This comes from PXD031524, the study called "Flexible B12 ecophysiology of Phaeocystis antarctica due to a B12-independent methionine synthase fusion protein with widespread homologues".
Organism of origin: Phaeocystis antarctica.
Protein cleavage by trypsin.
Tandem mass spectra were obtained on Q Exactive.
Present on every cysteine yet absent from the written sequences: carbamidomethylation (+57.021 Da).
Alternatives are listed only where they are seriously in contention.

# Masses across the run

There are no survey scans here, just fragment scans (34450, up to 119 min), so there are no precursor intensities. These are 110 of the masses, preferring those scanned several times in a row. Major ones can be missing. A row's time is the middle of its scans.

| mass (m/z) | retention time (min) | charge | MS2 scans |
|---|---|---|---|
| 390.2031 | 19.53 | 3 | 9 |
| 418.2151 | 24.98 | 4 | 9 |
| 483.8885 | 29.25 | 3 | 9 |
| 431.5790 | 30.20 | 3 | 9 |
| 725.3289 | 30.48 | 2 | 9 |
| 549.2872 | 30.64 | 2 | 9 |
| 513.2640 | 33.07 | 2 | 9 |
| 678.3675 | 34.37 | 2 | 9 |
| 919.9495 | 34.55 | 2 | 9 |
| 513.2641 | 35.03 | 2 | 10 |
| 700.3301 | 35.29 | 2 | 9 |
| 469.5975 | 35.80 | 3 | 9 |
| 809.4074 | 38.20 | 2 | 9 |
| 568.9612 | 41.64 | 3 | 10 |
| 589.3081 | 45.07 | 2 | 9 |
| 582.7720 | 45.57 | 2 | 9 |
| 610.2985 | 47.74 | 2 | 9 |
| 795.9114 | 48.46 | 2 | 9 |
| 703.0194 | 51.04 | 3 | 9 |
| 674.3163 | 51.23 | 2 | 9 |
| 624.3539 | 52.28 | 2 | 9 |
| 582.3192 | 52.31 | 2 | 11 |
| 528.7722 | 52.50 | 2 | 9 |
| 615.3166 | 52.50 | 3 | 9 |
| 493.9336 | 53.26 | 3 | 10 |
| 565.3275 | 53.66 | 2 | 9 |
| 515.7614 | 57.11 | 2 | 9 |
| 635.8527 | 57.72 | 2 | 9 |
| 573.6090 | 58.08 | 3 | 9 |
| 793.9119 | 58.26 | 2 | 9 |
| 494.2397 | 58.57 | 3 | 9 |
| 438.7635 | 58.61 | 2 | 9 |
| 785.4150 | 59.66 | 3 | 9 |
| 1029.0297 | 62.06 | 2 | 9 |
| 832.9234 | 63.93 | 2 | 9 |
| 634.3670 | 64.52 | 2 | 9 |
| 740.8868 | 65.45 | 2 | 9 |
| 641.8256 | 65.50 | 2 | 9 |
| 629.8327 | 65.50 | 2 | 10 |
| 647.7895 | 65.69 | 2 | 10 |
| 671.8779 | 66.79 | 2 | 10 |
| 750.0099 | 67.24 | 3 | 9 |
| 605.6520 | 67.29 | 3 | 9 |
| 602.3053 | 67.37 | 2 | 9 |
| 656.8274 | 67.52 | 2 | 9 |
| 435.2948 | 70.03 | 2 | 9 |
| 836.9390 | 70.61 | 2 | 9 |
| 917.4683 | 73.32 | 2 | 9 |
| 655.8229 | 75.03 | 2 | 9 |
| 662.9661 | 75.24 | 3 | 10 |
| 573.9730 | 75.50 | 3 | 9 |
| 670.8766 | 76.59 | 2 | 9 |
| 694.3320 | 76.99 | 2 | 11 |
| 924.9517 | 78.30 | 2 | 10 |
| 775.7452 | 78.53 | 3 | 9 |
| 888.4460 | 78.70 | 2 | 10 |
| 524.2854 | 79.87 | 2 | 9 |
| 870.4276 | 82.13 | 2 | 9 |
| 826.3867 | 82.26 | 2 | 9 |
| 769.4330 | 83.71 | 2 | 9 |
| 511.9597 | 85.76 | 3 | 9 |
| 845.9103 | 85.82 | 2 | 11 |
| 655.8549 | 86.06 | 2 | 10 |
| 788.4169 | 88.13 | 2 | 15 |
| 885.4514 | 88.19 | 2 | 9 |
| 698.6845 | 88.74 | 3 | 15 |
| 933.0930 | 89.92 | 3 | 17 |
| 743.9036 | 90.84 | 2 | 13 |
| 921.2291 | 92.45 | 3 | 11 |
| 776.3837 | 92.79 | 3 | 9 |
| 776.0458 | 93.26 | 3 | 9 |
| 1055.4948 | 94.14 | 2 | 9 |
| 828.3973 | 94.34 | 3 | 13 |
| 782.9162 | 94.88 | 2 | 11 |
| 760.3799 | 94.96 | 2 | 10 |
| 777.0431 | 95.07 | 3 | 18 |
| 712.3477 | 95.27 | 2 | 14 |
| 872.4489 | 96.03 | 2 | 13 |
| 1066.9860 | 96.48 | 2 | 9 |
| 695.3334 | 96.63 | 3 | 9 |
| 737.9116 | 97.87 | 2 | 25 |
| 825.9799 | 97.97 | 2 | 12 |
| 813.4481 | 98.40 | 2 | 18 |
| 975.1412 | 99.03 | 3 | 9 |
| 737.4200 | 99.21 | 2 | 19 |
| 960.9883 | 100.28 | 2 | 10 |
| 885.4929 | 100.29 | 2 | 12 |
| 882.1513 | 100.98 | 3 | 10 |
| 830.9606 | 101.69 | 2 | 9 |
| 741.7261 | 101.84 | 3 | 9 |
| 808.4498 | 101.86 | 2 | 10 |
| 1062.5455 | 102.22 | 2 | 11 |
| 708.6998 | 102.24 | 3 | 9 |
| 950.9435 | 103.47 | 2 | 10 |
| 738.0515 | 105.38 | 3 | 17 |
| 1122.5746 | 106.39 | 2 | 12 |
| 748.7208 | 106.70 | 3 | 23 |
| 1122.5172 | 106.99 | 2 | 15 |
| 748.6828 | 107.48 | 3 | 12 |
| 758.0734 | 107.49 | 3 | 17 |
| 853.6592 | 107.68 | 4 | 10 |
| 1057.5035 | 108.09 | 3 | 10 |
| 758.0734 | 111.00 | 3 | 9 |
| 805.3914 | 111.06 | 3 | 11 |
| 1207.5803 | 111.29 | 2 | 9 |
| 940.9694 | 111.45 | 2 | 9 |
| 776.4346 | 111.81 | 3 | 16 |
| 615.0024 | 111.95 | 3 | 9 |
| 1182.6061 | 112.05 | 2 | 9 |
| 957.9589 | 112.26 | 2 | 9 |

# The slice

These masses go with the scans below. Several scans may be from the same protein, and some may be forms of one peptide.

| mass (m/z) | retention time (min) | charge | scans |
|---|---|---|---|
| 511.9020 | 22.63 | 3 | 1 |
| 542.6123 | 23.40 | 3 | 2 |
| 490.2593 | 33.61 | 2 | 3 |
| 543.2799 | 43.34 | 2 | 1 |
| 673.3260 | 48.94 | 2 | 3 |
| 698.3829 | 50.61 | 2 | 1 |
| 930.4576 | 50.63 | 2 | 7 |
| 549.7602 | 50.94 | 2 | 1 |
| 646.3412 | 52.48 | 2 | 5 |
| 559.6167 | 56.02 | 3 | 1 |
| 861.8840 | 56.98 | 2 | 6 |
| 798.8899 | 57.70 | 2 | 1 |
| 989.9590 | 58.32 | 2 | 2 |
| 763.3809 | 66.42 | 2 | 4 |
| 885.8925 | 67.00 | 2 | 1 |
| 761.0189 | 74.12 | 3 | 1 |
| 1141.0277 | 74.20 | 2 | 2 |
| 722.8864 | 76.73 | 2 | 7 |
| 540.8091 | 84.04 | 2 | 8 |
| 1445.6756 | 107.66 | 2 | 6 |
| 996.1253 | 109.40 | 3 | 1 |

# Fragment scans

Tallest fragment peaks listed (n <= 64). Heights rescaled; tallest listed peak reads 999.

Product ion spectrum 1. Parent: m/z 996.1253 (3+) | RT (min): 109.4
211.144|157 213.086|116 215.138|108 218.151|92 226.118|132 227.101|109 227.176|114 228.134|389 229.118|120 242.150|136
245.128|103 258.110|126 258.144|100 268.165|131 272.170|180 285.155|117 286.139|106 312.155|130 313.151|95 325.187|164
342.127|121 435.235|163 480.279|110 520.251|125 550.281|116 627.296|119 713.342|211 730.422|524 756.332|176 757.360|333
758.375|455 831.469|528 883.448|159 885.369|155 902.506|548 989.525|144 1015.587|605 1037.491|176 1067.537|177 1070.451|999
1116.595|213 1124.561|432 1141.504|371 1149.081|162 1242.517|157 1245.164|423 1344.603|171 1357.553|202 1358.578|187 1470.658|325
Candidate: QVTIDDETCLLDILDTAGQEEYSAMR
Reliability: 0.90
Runners-up: none found
Protein: Ras-like protein (PANT1444_LOCUS12511, A0A7S0HL94)
Annotated peaks:
y5: 627.296
y6: 756.332
y7: 885.369
y9: 1070.451
y10: 1141.504
y12: 1357.553
y13: 1470.658
b2: 228.134
b3-NH3: 312.155

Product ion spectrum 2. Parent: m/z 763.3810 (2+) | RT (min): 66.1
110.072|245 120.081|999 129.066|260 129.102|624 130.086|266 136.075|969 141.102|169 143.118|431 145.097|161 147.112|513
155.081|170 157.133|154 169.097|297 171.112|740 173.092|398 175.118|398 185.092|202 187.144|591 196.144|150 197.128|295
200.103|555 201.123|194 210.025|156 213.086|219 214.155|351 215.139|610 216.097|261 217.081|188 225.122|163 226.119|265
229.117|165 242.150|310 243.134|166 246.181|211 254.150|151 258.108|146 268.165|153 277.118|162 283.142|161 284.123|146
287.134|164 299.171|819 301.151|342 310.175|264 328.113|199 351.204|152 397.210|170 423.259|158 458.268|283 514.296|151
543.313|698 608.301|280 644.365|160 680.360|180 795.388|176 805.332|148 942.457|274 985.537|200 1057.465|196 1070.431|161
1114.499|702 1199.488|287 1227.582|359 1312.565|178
Candidate: VAQLGDFDEQLYK
Reliability: 0.99
Runners-up: none found
Protein: serine--tRNA ligase (PANT1444_LOCUS15412, A0A7S0F1D6)
Annotated peaks:
y1: 147.112
y2: 310.175
y3: 423.259
y5: 680.360
y6: 795.388
y7: 942.457
y9: 1114.499
y10: 1227.582
b2: 171.112
b3: 299.171
y1-H2O: 129.102
y1-NH3: 130.086
a2: 143.118
immonium F: 120.081
immonium Y: 136.075

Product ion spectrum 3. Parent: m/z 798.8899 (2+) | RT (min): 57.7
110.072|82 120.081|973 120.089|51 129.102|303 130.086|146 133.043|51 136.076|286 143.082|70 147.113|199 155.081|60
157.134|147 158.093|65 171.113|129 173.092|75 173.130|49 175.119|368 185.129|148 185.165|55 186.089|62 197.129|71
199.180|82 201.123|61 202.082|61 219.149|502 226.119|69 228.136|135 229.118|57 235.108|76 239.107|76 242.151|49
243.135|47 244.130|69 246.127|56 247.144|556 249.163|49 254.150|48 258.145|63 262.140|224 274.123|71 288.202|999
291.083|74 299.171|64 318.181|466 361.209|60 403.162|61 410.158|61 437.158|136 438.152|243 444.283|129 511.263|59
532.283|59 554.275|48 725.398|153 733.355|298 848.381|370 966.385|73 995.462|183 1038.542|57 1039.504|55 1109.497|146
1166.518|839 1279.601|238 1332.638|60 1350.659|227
Candidate: FVALGNFDSNNAATR
Reliability: 0.99
Runners-up: none found
Protein: Uncharacterized protein (PANT1444_LOCUS13230, A0A7S0EV94)
Annotated peaks:
y1: 175.119
y5: 532.283
y7: 733.355
y8: 848.381
y9: 995.462
y10: 1109.497
y11: 1166.518
y12: 1279.601
b2: 247.144
b3: 318.181
y1-NH3: 158.093
y13-H2O: 1332.638
a2: 219.149
internal AA: 143.082
internal AT-H2O: 155.081
internal AL-CO: 157.134
internal VA: 171.113
internal AT: 173.092
internal AL: 185.129
internal NA: 186.089
internal SN: 202.082
internal AAT-H2O: 226.119
internal ALG: 242.151
internal AAT: 244.130
immonium F: 120.081

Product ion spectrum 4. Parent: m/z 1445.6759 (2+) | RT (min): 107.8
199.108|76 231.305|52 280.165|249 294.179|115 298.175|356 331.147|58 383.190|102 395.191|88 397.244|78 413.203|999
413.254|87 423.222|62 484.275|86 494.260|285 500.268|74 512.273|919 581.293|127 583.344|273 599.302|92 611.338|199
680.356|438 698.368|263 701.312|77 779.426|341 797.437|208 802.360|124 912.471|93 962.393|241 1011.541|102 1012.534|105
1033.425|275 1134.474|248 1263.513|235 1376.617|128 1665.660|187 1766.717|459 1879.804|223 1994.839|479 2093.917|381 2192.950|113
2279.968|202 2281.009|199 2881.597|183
Candidate: VPTVDVSVVDLTCELETACTYDEFK
Reliability: 0.99
Runners-up: none found
Protein: Glyceraldehyde 3-phosphate dehydrogenase catalytic domain-containing protein (PANT1444_LOCUS10263, A0A7S0HLN7)
Annotated peaks:
y2: 294.179
y3: 423.222
y5: 701.312
y6: 802.360
y7: 962.393
y8: 1033.425
y9: 1134.474
y10: 1263.513
y11: 1376.617
y13: 1665.660
y14: 1766.717
y15: 1879.804
y16: 1994.839
y17: 2093.917
y18: 2192.950
y19: 2279.968
b3: 298.175
b4: 397.244
b5: 512.273
b6: 611.338
b7: 698.368
b8: 797.437
b10: 1011.541
b3-H2O: 280.165
b5-H2O: 494.260
b7-H2O: 680.356
b8-H2O: 779.426
a5: 484.275
a6: 583.344
internal PT: 199.108
internal PTVD: 413.203
internal PTVDVS: 599.302

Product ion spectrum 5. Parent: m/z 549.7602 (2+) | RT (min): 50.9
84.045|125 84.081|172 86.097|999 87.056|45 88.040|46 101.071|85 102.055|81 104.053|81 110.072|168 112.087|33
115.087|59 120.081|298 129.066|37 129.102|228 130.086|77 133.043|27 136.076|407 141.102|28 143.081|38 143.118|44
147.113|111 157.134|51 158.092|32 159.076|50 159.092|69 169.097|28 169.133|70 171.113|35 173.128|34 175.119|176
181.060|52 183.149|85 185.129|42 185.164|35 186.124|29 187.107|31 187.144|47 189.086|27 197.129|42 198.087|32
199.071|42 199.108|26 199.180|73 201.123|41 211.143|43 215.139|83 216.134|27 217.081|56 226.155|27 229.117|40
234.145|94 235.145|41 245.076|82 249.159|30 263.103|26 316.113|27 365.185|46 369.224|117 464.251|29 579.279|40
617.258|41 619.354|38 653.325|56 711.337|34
Candidate: QDYLDVMSK
Reliability: 0.99
Runners-up: none found
Protein: Uncharacterized protein (PANT1444_LOCUS22063, A0A7S0I6G3)
Annotated peaks:
y1: 147.113
y2: 234.145
y3: 365.185
y4: 464.251
y5: 579.279
y1-H2O: 129.102
y1-NH3: 130.086
y2-H2O: 216.134
b5-H2O: 617.258
a1: 101.071
immonium Q-NH3: 84.045
immonium K-NH3: 84.081
immonium L/I: 86.097
immonium D: 88.040
immonium M: 104.053
immonium Y: 136.076

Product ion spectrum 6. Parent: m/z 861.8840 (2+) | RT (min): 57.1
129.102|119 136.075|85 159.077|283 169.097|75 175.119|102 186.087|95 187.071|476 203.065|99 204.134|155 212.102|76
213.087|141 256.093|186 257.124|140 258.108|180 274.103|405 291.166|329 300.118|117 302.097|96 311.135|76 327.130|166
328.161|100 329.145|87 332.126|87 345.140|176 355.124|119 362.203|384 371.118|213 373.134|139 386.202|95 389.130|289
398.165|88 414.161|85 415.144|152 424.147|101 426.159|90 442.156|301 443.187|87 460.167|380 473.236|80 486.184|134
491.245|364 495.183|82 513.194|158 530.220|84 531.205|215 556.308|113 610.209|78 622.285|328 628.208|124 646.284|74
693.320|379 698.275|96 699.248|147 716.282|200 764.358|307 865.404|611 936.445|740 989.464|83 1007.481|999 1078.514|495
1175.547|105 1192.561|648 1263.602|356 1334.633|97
Candidate: DASDAANAAATAAMEASGK
Reliability: 0.99
Runners-up: none found
Protein: Uncharacterized protein (PANT1444_LOCUS8361, A0A7S0HLR3)
Annotated peaks:
y2: 204.134
y3: 291.166
y4: 362.203
y5: 491.245
y6: 622.285
y7: 693.320
y8: 764.358
y9: 865.404
y10: 936.445
y11: 1007.481
y12: 1078.514
y13: 1192.561
y14: 1263.602
y15: 1334.633
b2: 187.071
b3: 274.103
b4: 389.130
b5: 460.167
b6: 531.205
b8: 716.282
y1-H2O: 129.102
y5-H2O: 473.236
y11-H2O: 989.464
b3-H2O: 256.093
b4-H2O: 371.118
b5-H2O: 442.156
b6-H2O: 513.194
b8-H2O: 698.275
a2: 159.077
internal AN: 186.087
internal SD: 203.065
internal AAN: 257.124
internal DAA: 258.108
internal AANA: 328.161
internal AME: 332.126
internal ASDA: 345.140

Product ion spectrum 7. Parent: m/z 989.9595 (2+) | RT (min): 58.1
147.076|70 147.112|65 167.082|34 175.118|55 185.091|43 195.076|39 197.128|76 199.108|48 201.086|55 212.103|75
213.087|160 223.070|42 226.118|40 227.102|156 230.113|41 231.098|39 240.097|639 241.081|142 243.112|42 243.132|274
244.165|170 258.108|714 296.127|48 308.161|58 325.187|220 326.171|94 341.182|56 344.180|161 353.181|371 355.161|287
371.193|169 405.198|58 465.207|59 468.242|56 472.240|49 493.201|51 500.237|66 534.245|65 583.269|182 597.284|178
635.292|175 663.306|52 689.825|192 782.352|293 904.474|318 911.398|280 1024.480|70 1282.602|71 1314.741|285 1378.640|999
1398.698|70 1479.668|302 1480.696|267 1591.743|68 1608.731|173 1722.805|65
Candidate: EQIETPEQIEFTEEEK
Reliability: 0.99
Runners-up: none found
Protein: 2-oxoglutarate dehydrogenase, mitochondrial (PANT1444_LOCUS13180, A0A7S0HQJ4)
Annotated peaks:
y1: 147.112
y3: 405.198
y4: 534.245
y5: 635.292
y6: 782.352
y7: 911.398
y8: 1024.480
y11: 1378.640
y11^2+: 689.825
y12: 1479.668
y13: 1608.731
b2: 258.108
b3: 371.193
b4: 500.237
b2-H2O: 240.097
b2-NH3: 241.081
b3-H2O: 353.181
b5-H2O: 583.269
a2: 230.113
a4: 472.240
internal TP: 199.108
internal ET-H2O: 213.087
internal PE: 227.102
internal ET: 231.098
internal IE: 243.132
internal IET-H2O: 326.171
internal IET: 344.180
internal PEQ: 355.161
internal PEQI: 468.242
internal PEQIE: 597.284

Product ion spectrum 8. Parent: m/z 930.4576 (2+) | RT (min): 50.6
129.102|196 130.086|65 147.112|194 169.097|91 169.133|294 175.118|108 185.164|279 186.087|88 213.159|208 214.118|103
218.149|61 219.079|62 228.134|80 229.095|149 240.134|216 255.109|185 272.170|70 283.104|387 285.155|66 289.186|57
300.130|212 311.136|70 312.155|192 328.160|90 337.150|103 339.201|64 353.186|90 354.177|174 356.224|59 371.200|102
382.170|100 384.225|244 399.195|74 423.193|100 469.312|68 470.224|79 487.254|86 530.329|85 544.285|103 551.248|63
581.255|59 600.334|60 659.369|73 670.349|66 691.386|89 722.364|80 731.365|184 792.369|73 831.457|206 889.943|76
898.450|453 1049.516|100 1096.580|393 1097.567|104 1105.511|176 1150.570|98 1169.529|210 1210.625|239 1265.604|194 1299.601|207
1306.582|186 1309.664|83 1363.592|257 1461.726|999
Candidate: ANGGVPVDTSMTAEQLAAK
Reliability: 0.90
Runners-up: none found
Protein: Uncharacterized protein (PANT1444_LOCUS8361, A0A7S0HLR3)
Annotated peaks:
y1: 147.112
y2: 218.149
y3: 289.186
y5: 530.329
y6: 659.369
y8: 831.457
y10: 1049.516
y11: 1150.570
y12: 1265.604
y14: 1461.726
y14^2+: 731.365
b2: 186.087
b4: 300.130
b5: 399.195
y1-H2O: 129.102
y1-NH3: 130.086
y14-H2O^2+: 722.364
b4-NH3: 283.104
b5-NH3: 382.170
a5: 371.200
internal GGV: 214.118
internal NGG: 229.095
internal PVD: 312.155
internal NGGV: 328.160
internal QLAA: 384.225

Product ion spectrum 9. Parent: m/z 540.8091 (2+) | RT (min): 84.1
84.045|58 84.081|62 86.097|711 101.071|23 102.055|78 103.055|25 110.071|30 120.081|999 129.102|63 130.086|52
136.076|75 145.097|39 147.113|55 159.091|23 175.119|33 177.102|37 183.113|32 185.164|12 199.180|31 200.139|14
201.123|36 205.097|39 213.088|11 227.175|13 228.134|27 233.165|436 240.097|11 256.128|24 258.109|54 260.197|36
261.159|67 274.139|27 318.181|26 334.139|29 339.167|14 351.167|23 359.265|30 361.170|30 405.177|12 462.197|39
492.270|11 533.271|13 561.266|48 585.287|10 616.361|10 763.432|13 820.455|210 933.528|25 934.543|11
Candidate: none found

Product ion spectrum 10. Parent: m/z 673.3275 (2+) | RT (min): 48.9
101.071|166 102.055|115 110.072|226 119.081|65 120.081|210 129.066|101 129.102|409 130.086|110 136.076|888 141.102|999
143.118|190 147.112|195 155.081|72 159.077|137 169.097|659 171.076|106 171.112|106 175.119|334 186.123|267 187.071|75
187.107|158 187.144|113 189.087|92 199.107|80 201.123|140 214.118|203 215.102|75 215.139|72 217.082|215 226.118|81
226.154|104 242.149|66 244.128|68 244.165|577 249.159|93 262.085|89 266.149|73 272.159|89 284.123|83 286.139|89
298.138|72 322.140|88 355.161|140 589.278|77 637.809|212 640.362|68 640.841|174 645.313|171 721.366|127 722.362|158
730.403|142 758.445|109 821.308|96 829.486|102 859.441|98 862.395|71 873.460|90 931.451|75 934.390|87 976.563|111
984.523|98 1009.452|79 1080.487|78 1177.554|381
Candidate: APPAFCDTELPK
Reliability: 0.99
Runners-up: none found
Protein: Methyltransferase domain-containing protein (PANT1444_LOCUS21253, A0A7S0I5W0)
Annotated peaks:
y1: 147.112
y2: 244.165
y7: 862.395
y10: 1177.554
y10^2+: 589.278
y11^2+: 637.809
b2: 169.097
b3: 266.149
y1-H2O: 129.102
y1-NH3: 130.086
y2-H2O: 226.154
a2: 141.102
immonium E: 102.055
immonium F: 120.081

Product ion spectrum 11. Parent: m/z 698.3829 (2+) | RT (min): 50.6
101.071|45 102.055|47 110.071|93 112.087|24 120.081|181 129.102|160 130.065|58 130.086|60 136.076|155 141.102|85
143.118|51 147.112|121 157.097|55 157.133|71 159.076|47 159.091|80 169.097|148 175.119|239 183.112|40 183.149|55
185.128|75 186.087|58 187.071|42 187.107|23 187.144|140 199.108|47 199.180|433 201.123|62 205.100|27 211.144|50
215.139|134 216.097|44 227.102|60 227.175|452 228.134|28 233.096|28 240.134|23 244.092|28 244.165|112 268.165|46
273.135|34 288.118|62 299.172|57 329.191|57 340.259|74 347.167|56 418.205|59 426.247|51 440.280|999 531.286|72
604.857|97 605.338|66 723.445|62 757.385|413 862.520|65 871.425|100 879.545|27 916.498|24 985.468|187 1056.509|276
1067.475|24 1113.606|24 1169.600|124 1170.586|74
Candidate: LLIANNPELAGDR
Reliability: 0.99
Runners-up: none found
Protein: Translation initiation factor IF2/IF5 domain-containing protein (PANT1444_LOCUS20296, A0A7S0I400)
Annotated peaks:
y1: 175.119
y3: 347.167
y4: 418.205
y5: 531.286
y7: 757.385
y8: 871.425
y9: 985.468
y10: 1056.509
y11: 1169.600
b2: 227.175
b3: 340.259
a2: 199.180
internal AGD: 244.092
internal IAN: 299.172
immonium E: 102.055
immonium R-NH3: 112.087

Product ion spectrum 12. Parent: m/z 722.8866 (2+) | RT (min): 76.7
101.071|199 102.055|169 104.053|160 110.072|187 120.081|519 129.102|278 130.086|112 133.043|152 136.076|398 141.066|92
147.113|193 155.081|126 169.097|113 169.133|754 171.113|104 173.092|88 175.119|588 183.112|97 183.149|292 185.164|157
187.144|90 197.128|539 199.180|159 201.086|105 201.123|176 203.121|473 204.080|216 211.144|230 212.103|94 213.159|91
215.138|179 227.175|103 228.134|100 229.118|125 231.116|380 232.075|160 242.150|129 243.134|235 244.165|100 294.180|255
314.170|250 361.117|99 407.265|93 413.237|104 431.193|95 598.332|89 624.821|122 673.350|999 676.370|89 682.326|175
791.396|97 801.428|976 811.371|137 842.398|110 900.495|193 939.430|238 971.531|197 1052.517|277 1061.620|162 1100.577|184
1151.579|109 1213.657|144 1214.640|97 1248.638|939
Candidate: VPPVLQEYMGGVR
Reliability: 0.99
Runners-up: none found
Protein: serine--tRNA ligase (PANT1444_LOCUS15412, A0A7S0F1D6)
Annotated peaks:
y1: 175.119
y6: 682.326
y7: 811.371
y8: 939.430
y9: 1052.517
y10: 1151.579
y11: 1248.638
y11^2+: 624.821
y12^2+: 673.350
b2: 197.128
b3: 294.180
a2: 169.133
internal PPVL: 407.265
immonium Q: 101.071
immonium E: 102.055
immonium M: 104.053
immonium Y: 136.076

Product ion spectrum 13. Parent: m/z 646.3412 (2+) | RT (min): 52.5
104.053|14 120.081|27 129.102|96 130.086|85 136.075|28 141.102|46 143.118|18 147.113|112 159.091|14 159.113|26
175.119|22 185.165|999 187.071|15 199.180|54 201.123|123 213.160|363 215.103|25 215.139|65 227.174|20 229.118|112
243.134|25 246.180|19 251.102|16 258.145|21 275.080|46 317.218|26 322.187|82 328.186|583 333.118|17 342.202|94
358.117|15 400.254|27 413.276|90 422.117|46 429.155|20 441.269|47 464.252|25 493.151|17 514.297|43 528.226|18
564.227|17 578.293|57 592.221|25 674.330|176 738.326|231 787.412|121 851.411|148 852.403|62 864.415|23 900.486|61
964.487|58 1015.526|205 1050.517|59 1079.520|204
Candidate: LVDLICNM[+15.9949]AVK
Reliability: 0.99
Runners-up: none found
Protein: Glyceraldehyde 3-phosphate dehydrogenase catalytic domain-containing protein (PANT1444_LOCUS10263, A0A7S0HLN7)
Annotated peaks:
y1: 147.113
y2: 246.180
y3: 317.218
y4: 464.252
y5: 578.293
y6: 738.326
y7: 851.411
y8: 964.487
y9: 1079.520
b2: 213.160
b3: 328.186
b4: 441.269
y1-H2O: 129.102
y1-NH3: 130.086
y4-CH4SO: 400.254
y5-CH4SO: 514.297
y6-CH4SO: 674.330
y7-CH4SO: 787.412
y9-CH4SO: 1015.526
a2: 185.165
a4: 413.276
internal LI-CO: 199.180
internal DL-CO: 201.123
internal VD: 215.103
internal LI: 227.174
internal DL: 229.118
internal CN: 275.080
internal DLI: 342.202
internal CNM[+15.9949]: 422.117
internal CNM[+15.9949]A: 493.151
immonium M: 104.053

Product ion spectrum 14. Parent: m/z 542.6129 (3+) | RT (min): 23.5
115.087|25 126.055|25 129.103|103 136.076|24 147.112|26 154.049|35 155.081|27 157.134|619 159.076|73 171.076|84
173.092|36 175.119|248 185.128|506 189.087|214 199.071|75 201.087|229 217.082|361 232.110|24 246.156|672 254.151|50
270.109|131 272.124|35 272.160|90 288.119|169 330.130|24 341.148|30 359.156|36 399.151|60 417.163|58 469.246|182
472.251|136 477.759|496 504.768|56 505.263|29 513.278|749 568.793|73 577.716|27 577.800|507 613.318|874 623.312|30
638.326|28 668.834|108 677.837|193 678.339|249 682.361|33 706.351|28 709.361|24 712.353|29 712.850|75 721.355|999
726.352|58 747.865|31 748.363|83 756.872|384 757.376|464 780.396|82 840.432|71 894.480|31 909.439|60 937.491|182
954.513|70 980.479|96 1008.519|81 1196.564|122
Candidate: LASEAEAPSAARPEAR
Reliability: 0.99
Runners-up: none found
Protein: SHSP domain-containing protein (PANT1444_LOCUS9508, A0A7S0HMY2)
Annotated peaks:
y1: 175.119
y2: 246.156
y4: 472.251
y9: 954.513
y9^2+: 477.759
y10^2+: 513.278
y12^2+: 613.318
y13^2+: 677.837
y14^2+: 721.355
y15^2+: 756.872
b2: 185.128
b3: 272.160
y6-NH3: 682.361
y8-NH3: 840.432
y9-NH3: 937.491
y9-NH3^2+: 469.246
y10-NH3: 1008.519
y10-NH3^2+: 504.768
y13-H2O^2+: 668.834
y14-H2O^2+: 712.353
y15-H2O^2+: 747.865
y15-NH3^2+: 748.363
b3-H2O: 254.151
b10-H2O: 909.439
b12-H2O^2+: 568.793
a2: 157.134
internal AS: 159.076
internal EA-CO: 173.092
internal SE-CO: 189.087
internal SE-H2O: 199.071
internal EA: 201.087
internal SE: 217.082
internal ASE-H2O: 270.109
internal AEA: 272.124
internal ASE: 288.119
internal EAE: 330.130
internal ASEA: 359.156
internal SEAE: 417.163
y13^2+ iso1: 678.339
y15^2+ iso1: 757.376

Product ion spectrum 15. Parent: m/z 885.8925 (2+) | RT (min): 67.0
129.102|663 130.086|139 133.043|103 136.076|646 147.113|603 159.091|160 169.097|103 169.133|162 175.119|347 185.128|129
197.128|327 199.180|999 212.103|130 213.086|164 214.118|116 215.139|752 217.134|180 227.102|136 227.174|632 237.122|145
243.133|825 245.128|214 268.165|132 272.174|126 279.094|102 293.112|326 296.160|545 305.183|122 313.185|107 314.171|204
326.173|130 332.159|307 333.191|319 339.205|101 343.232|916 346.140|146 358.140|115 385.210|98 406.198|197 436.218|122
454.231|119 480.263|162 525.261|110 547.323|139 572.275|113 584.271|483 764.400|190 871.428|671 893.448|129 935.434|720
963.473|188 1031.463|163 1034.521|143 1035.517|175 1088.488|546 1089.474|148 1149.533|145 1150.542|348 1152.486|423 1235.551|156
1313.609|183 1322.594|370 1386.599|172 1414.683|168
Candidate: ELAASFGCPWM[+15.9949]EASAK
Reliability: 0.90
Runners-up: none found
Protein: Ras-like protein (PANT1444_LOCUS12511, A0A7S0HL94)
Annotated peaks:
y1: 147.113
y3: 305.183
y8: 935.434
y10: 1152.486
y12: 1386.599
b2: 243.133
b3: 314.171
b4: 385.210
y1-H2O: 129.102
y1-NH3: 130.086
y8-CH4SO: 871.428
y9-CH4SO: 1031.463
y10-CH4SO: 1088.488
y11-CH4SO: 1235.551
y12-CH4SO: 1322.594
b3-H2O: 296.160
b5-H2O: 454.231
a2: 215.139
immonium C(cam): 133.043
immonium W: 159.091

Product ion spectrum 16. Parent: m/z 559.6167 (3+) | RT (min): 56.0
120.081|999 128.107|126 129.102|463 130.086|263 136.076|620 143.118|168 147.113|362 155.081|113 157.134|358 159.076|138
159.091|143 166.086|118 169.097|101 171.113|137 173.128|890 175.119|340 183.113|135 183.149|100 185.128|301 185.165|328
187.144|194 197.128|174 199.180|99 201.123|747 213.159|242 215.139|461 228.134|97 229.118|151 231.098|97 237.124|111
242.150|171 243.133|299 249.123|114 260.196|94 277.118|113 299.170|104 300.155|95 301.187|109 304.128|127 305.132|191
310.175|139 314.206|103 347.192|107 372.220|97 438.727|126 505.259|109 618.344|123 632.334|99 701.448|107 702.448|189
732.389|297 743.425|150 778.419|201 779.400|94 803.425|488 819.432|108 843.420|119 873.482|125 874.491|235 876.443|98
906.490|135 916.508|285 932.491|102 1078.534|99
Candidate: VTLDGNPHSFEGIYK
Reliability: 0.90
Runners-up: none found
Protein: Uncharacterized protein (PANT1444_LOCUS22063, A0A7S0I6G3)
Annotated peaks:
y1: 147.113
y2: 310.175
y7: 843.420
b2: 201.123
b3: 314.206
y1-H2O: 129.102
y1-NH3: 130.086
b2-H2O: 183.113
a2: 173.128
internal EGI: 300.155
immonium F: 120.081
immonium Y: 136.076

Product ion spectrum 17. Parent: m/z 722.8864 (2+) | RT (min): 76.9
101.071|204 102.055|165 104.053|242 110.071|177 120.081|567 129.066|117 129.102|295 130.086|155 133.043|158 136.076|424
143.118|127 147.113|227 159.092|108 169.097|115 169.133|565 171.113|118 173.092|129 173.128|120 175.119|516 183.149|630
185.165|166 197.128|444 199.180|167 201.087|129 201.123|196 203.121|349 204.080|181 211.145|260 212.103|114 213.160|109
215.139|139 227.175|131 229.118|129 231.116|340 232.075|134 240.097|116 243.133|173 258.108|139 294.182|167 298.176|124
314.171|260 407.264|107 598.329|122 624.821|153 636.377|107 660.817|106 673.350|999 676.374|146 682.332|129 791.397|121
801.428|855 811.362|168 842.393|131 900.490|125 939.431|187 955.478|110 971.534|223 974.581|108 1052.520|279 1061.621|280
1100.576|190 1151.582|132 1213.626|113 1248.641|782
The same precursor as scan 12 and at about the same time. Shared peaks include scan 12's y1, y6, y8, y9, y10, y11, y11^2+ and y12^2+.
Candidate: VPPVLQEYMGGVR
Reliability: 0.99
Runners-up: none found
Protein: serine--tRNA ligase (PANT1444_LOCUS15412, A0A7S0F1D6)
Annotated peaks:
y1: 175.119
y6: 682.332
y8: 939.431
y9: 1052.520
y10: 1151.582
y11: 1248.641
y11^2+: 624.821
y12^2+: 673.350
b2: 197.128
b3: 294.182
a2: 169.133
internal PPVL: 407.264
immonium Q: 101.071
immonium E: 102.055
immonium M: 104.053
immonium Y: 136.076

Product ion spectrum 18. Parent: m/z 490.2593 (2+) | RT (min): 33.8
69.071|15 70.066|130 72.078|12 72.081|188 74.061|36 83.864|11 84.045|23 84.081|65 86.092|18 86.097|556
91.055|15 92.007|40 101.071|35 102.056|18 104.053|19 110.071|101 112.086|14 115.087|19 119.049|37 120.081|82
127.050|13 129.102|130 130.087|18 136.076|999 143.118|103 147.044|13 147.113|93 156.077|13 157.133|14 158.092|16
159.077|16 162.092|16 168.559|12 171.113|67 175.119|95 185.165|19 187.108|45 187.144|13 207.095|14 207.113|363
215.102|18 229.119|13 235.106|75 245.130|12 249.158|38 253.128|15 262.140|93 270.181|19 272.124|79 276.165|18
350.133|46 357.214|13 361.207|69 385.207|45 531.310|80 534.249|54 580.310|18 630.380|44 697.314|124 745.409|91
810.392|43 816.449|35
Candidate: YADVGLVDK
Reliability: 0.99
Runners-up: none found
Protein: serine--tRNA ligase (PANT1444_LOCUS15412, A0A7S0F1D6)
Annotated peaks:
y1: 147.113
y2: 262.140
y3: 361.207
y5: 531.310
y6: 630.380
y7: 745.409
y8: 816.449
b2: 235.106
b3: 350.133
y1-H2O: 129.102
y1-NH3: 130.087
a2: 207.113
internal GL-CO: 143.118
internal GL: 171.113
internal DV-CO: 187.108
internal DV: 215.102
internal VGL: 270.181
internal DVG: 272.124
internal DVGL: 385.207
immonium V: 72.081
immonium K-NH3: 84.081
immonium L/I: 86.097
immonium Y: 136.076

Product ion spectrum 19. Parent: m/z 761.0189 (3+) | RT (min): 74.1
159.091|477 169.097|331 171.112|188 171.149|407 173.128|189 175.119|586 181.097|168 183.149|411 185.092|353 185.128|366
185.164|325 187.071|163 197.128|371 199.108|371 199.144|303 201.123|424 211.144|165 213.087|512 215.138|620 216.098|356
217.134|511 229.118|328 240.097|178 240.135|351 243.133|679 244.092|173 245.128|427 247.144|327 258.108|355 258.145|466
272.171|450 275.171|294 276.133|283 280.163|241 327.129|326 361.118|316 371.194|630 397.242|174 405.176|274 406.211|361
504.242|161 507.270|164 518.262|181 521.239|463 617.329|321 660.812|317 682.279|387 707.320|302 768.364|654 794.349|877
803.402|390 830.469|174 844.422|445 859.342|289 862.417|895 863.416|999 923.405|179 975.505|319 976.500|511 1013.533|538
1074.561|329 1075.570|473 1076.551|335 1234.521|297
Candidate: IEQFVITSPDNNESWDMQK
Reliability: 0.99
Runners-up: none found
Protein: serine--tRNA ligase (PANT1444_LOCUS15412, A0A7S0F1D6)
Annotated peaks:
y2: 275.171
y3: 406.211
y4: 521.239
y5: 707.320
y6: 794.349
y7: 923.405
y11^2+: 682.279
b2: 243.133
b3: 371.194
b4: 518.262
b5: 617.329
y2-NH3: 258.145
a2: 215.138
internal PDN: 327.129
internal EQF: 405.176
internal EQFV: 504.242
immonium W: 159.091

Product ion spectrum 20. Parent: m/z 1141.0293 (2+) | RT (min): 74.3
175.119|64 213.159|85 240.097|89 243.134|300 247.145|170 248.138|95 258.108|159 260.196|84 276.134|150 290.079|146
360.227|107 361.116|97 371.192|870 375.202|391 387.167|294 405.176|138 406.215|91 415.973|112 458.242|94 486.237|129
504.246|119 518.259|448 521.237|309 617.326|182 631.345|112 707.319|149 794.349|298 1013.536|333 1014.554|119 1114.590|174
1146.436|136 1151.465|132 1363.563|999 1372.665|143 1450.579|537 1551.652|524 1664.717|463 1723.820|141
The same neutral mass as scan 19, in a different charge state and at about the same time. The peaks in common include that scan's b2, b3, b4, b5, y3, y4, y5 and y6.
Candidate: IEQFVITSPDNNESWDMQK
Reliability: 0.99
Runners-up: none found
Protein: serine--tRNA ligase (PANT1444_LOCUS15412, A0A7S0F1D6)
Annotated peaks:
y3: 406.215
y4: 521.237
y5: 707.319
y6: 794.349
y9: 1151.465
y11: 1363.563
y12: 1450.579
y13: 1551.652
y14: 1664.717
b2: 243.134
b3: 371.192
b4: 518.259
b5: 617.326
internal VI: 213.159
internal EQ-H2O: 240.097
internal FV: 247.145
internal QF-CO: 248.138
internal EQ: 258.108
internal QF: 276.134
internal FVI: 360.227
internal QFV: 375.202
internal EQF-H2O: 387.167
internal EQF: 405.176
internal EQFV: 504.246

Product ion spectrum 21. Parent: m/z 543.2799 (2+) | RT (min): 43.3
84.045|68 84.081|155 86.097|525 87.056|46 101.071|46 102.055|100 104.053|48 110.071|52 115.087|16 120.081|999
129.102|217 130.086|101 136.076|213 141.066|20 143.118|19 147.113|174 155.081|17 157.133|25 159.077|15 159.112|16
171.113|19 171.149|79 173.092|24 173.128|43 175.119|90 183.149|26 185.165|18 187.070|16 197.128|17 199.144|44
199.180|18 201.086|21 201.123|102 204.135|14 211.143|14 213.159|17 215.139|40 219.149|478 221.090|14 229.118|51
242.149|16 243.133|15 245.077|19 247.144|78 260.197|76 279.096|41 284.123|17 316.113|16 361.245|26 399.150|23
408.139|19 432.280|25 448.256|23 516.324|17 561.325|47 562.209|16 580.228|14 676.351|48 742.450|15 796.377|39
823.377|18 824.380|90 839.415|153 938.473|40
Candidate: FVYDEATLK
Reliability: 0.99
Runners-up: none found
Protein: Orn/DAP/Arg decarboxylase 2 N-terminal domain-containing protein (PANT1444_LOCUS11595, A0A7S0HMQ3)
Annotated peaks:
y1: 147.113
y2: 260.197
y3: 361.245
y4: 432.280
y5: 561.325
y6: 676.351
y7: 839.415
b2: 247.144
y1-H2O: 129.102
y1-NH3: 130.086
a2: 219.149
internal AT-H2O: 155.081
internal AT: 173.092
internal TL-H2O: 197.128
internal EA: 201.086
internal TL: 215.139
internal DE: 245.077
internal YD: 279.096
internal DEA: 316.113
internal YDE: 408.139
immonium E-H2O: 84.045
immonium K-NH3: 84.081
immonium L/I: 86.097
immonium E: 102.055
immonium F: 120.081
immonium Y: 136.076

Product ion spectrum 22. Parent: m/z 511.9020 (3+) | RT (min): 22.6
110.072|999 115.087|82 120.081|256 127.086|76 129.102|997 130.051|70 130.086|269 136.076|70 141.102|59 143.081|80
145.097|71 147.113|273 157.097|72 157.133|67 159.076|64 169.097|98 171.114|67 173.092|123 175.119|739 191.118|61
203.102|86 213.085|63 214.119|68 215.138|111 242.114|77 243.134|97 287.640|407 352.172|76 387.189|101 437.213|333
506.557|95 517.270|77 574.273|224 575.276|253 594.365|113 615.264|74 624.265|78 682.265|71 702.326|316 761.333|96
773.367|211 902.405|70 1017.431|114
Candidate: KGTTEDEAGAHFDR
Reliability: 0.99
Runners-up: none found
Protein: Uncharacterized protein (PANT1444_LOCUS22063, A0A7S0I6G3)
Annotated peaks:
y1: 175.119
y3: 437.213
y4: 574.273
y4^2+: 287.640
y6: 702.326
y7: 773.367
y7^2+: 387.189
y8: 902.405
y9: 1017.431
y11^2+: 624.265
b5: 517.270
b7: 761.333
b2-NH3: 169.097
b6-NH3: 615.264
internal GT: 159.076
internal TT: 203.102
immonium H: 110.072
immonium F: 120.081

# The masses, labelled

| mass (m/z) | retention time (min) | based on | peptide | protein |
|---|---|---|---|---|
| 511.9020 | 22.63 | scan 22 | KGTTEDEAGAHFDR | Uncharacterized protein (A0A7S0I6G3) |
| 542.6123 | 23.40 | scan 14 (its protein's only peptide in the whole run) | LASEAEAPSAARPEAR | SHSP domain-containing protein (A0A7S0HMY2) (rests on one peptide) |
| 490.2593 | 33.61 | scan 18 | YADVGLVDK | serine--tRNA ligase (A0A7S0F1D6) |
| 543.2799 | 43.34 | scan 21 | FVYDEATLK | Orn/DAP/Arg decarboxylase 2 N-terminal domain-containing protein (A0A7S0HMQ3) |
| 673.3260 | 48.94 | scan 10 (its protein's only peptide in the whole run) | APPAFCDTELPK | Methyltransferase domain-containing protein (A0A7S0I5W0) (rests on one peptide) |
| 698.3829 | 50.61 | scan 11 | LLIANNPELAGDR | Translation initiation factor IF2/IF5 domain-containing protein (A0A7S0I400) |
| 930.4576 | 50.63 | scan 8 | ANGGVPVDTSMTAEQLAAK | Uncharacterized protein (A0A7S0HLR3) |
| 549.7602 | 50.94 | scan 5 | QDYLDVMSK | Uncharacterized protein (A0A7S0I6G3) |
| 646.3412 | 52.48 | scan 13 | LVDLICNM[+15.9949]AVK | Glyceraldehyde 3-phosphate dehydrogenase catalytic domain-containing protein (A0A7S0HLN7) |
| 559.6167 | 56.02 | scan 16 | VTLDGNPHSFEGIYK | Uncharacterized protein (A0A7S0I6G3) |
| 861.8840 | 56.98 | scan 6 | DASDAANAAATAAMEASGK | Uncharacterized protein (A0A7S0HLR3) |
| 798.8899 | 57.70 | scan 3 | FVALGNFDSNNAATR | Uncharacterized protein (A0A7S0EV94) |
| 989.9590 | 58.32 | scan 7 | EQIETPEQIEFTEEEK | 2-oxoglutarate dehydrogenase, mitochondrial (A0A7S0HQJ4) |
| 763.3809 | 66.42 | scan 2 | VAQLGDFDEQLYK | serine--tRNA ligase (A0A7S0F1D6) |
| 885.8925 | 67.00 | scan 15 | ELAASFGCPWM[+15.9949]EASAK | Ras-like protein (A0A7S0HL94) |
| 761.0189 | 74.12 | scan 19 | IEQFVITSPDNNESWDMQK | serine--tRNA ligase (A0A7S0F1D6) |
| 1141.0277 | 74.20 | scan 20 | IEQFVITSPDNNESWDMQK | serine--tRNA ligase (A0A7S0F1D6) |
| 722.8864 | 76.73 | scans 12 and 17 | VPPVLQEYMGGVR | serine--tRNA ligase (A0A7S0F1D6) |
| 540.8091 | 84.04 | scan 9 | not assigned | - |
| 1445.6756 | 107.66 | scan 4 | VPTVDVSVVDLTCELETACTYDEFK | Glyceraldehyde 3-phosphate dehydrogenase catalytic domain-containing protein (A0A7S0HLN7) |
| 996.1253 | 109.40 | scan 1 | QVTIDDETCLLDILDTAGQEEYSAMR | Ras-like protein (A0A7S0HL94) |

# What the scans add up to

- Scans 1 and 15: 2 peptides of Ras-like protein (PANT1444_LOCUS12511, A0A7S0HL94). These scans cover residues 55-80 and 145-160 of its 201 residues.
- Scans 2, 12, 17, 18, 19 and 20: 4 peptides of serine--tRNA ligase (PANT1444_LOCUS15412, A0A7S0F1D6). These scans cover residues 26-34, 211-223, 289-307 and 417-429 of its 508 residues.
- Scans 4 and 13: 2 peptides of Glyceraldehyde 3-phosphate dehydrogenase catalytic domain-containing protein (PANT1444_LOCUS10263, A0A7S0HLN7). These scans cover residues 7-31 and 96-106 of its 117 residues.
- Scans 5, 16 and 22: 3 peptides of Uncharacterized protein (PANT1444_LOCUS22063, A0A7S0I6G3). These scans cover residues 55-77 and 251-265 of its 290 residues.
- Scans 6 and 8: 2 peptides of Uncharacterized protein (PANT1444_LOCUS8361, A0A7S0HLR3). These scans cover residues 124-142 and 162-180 of its 196 residues.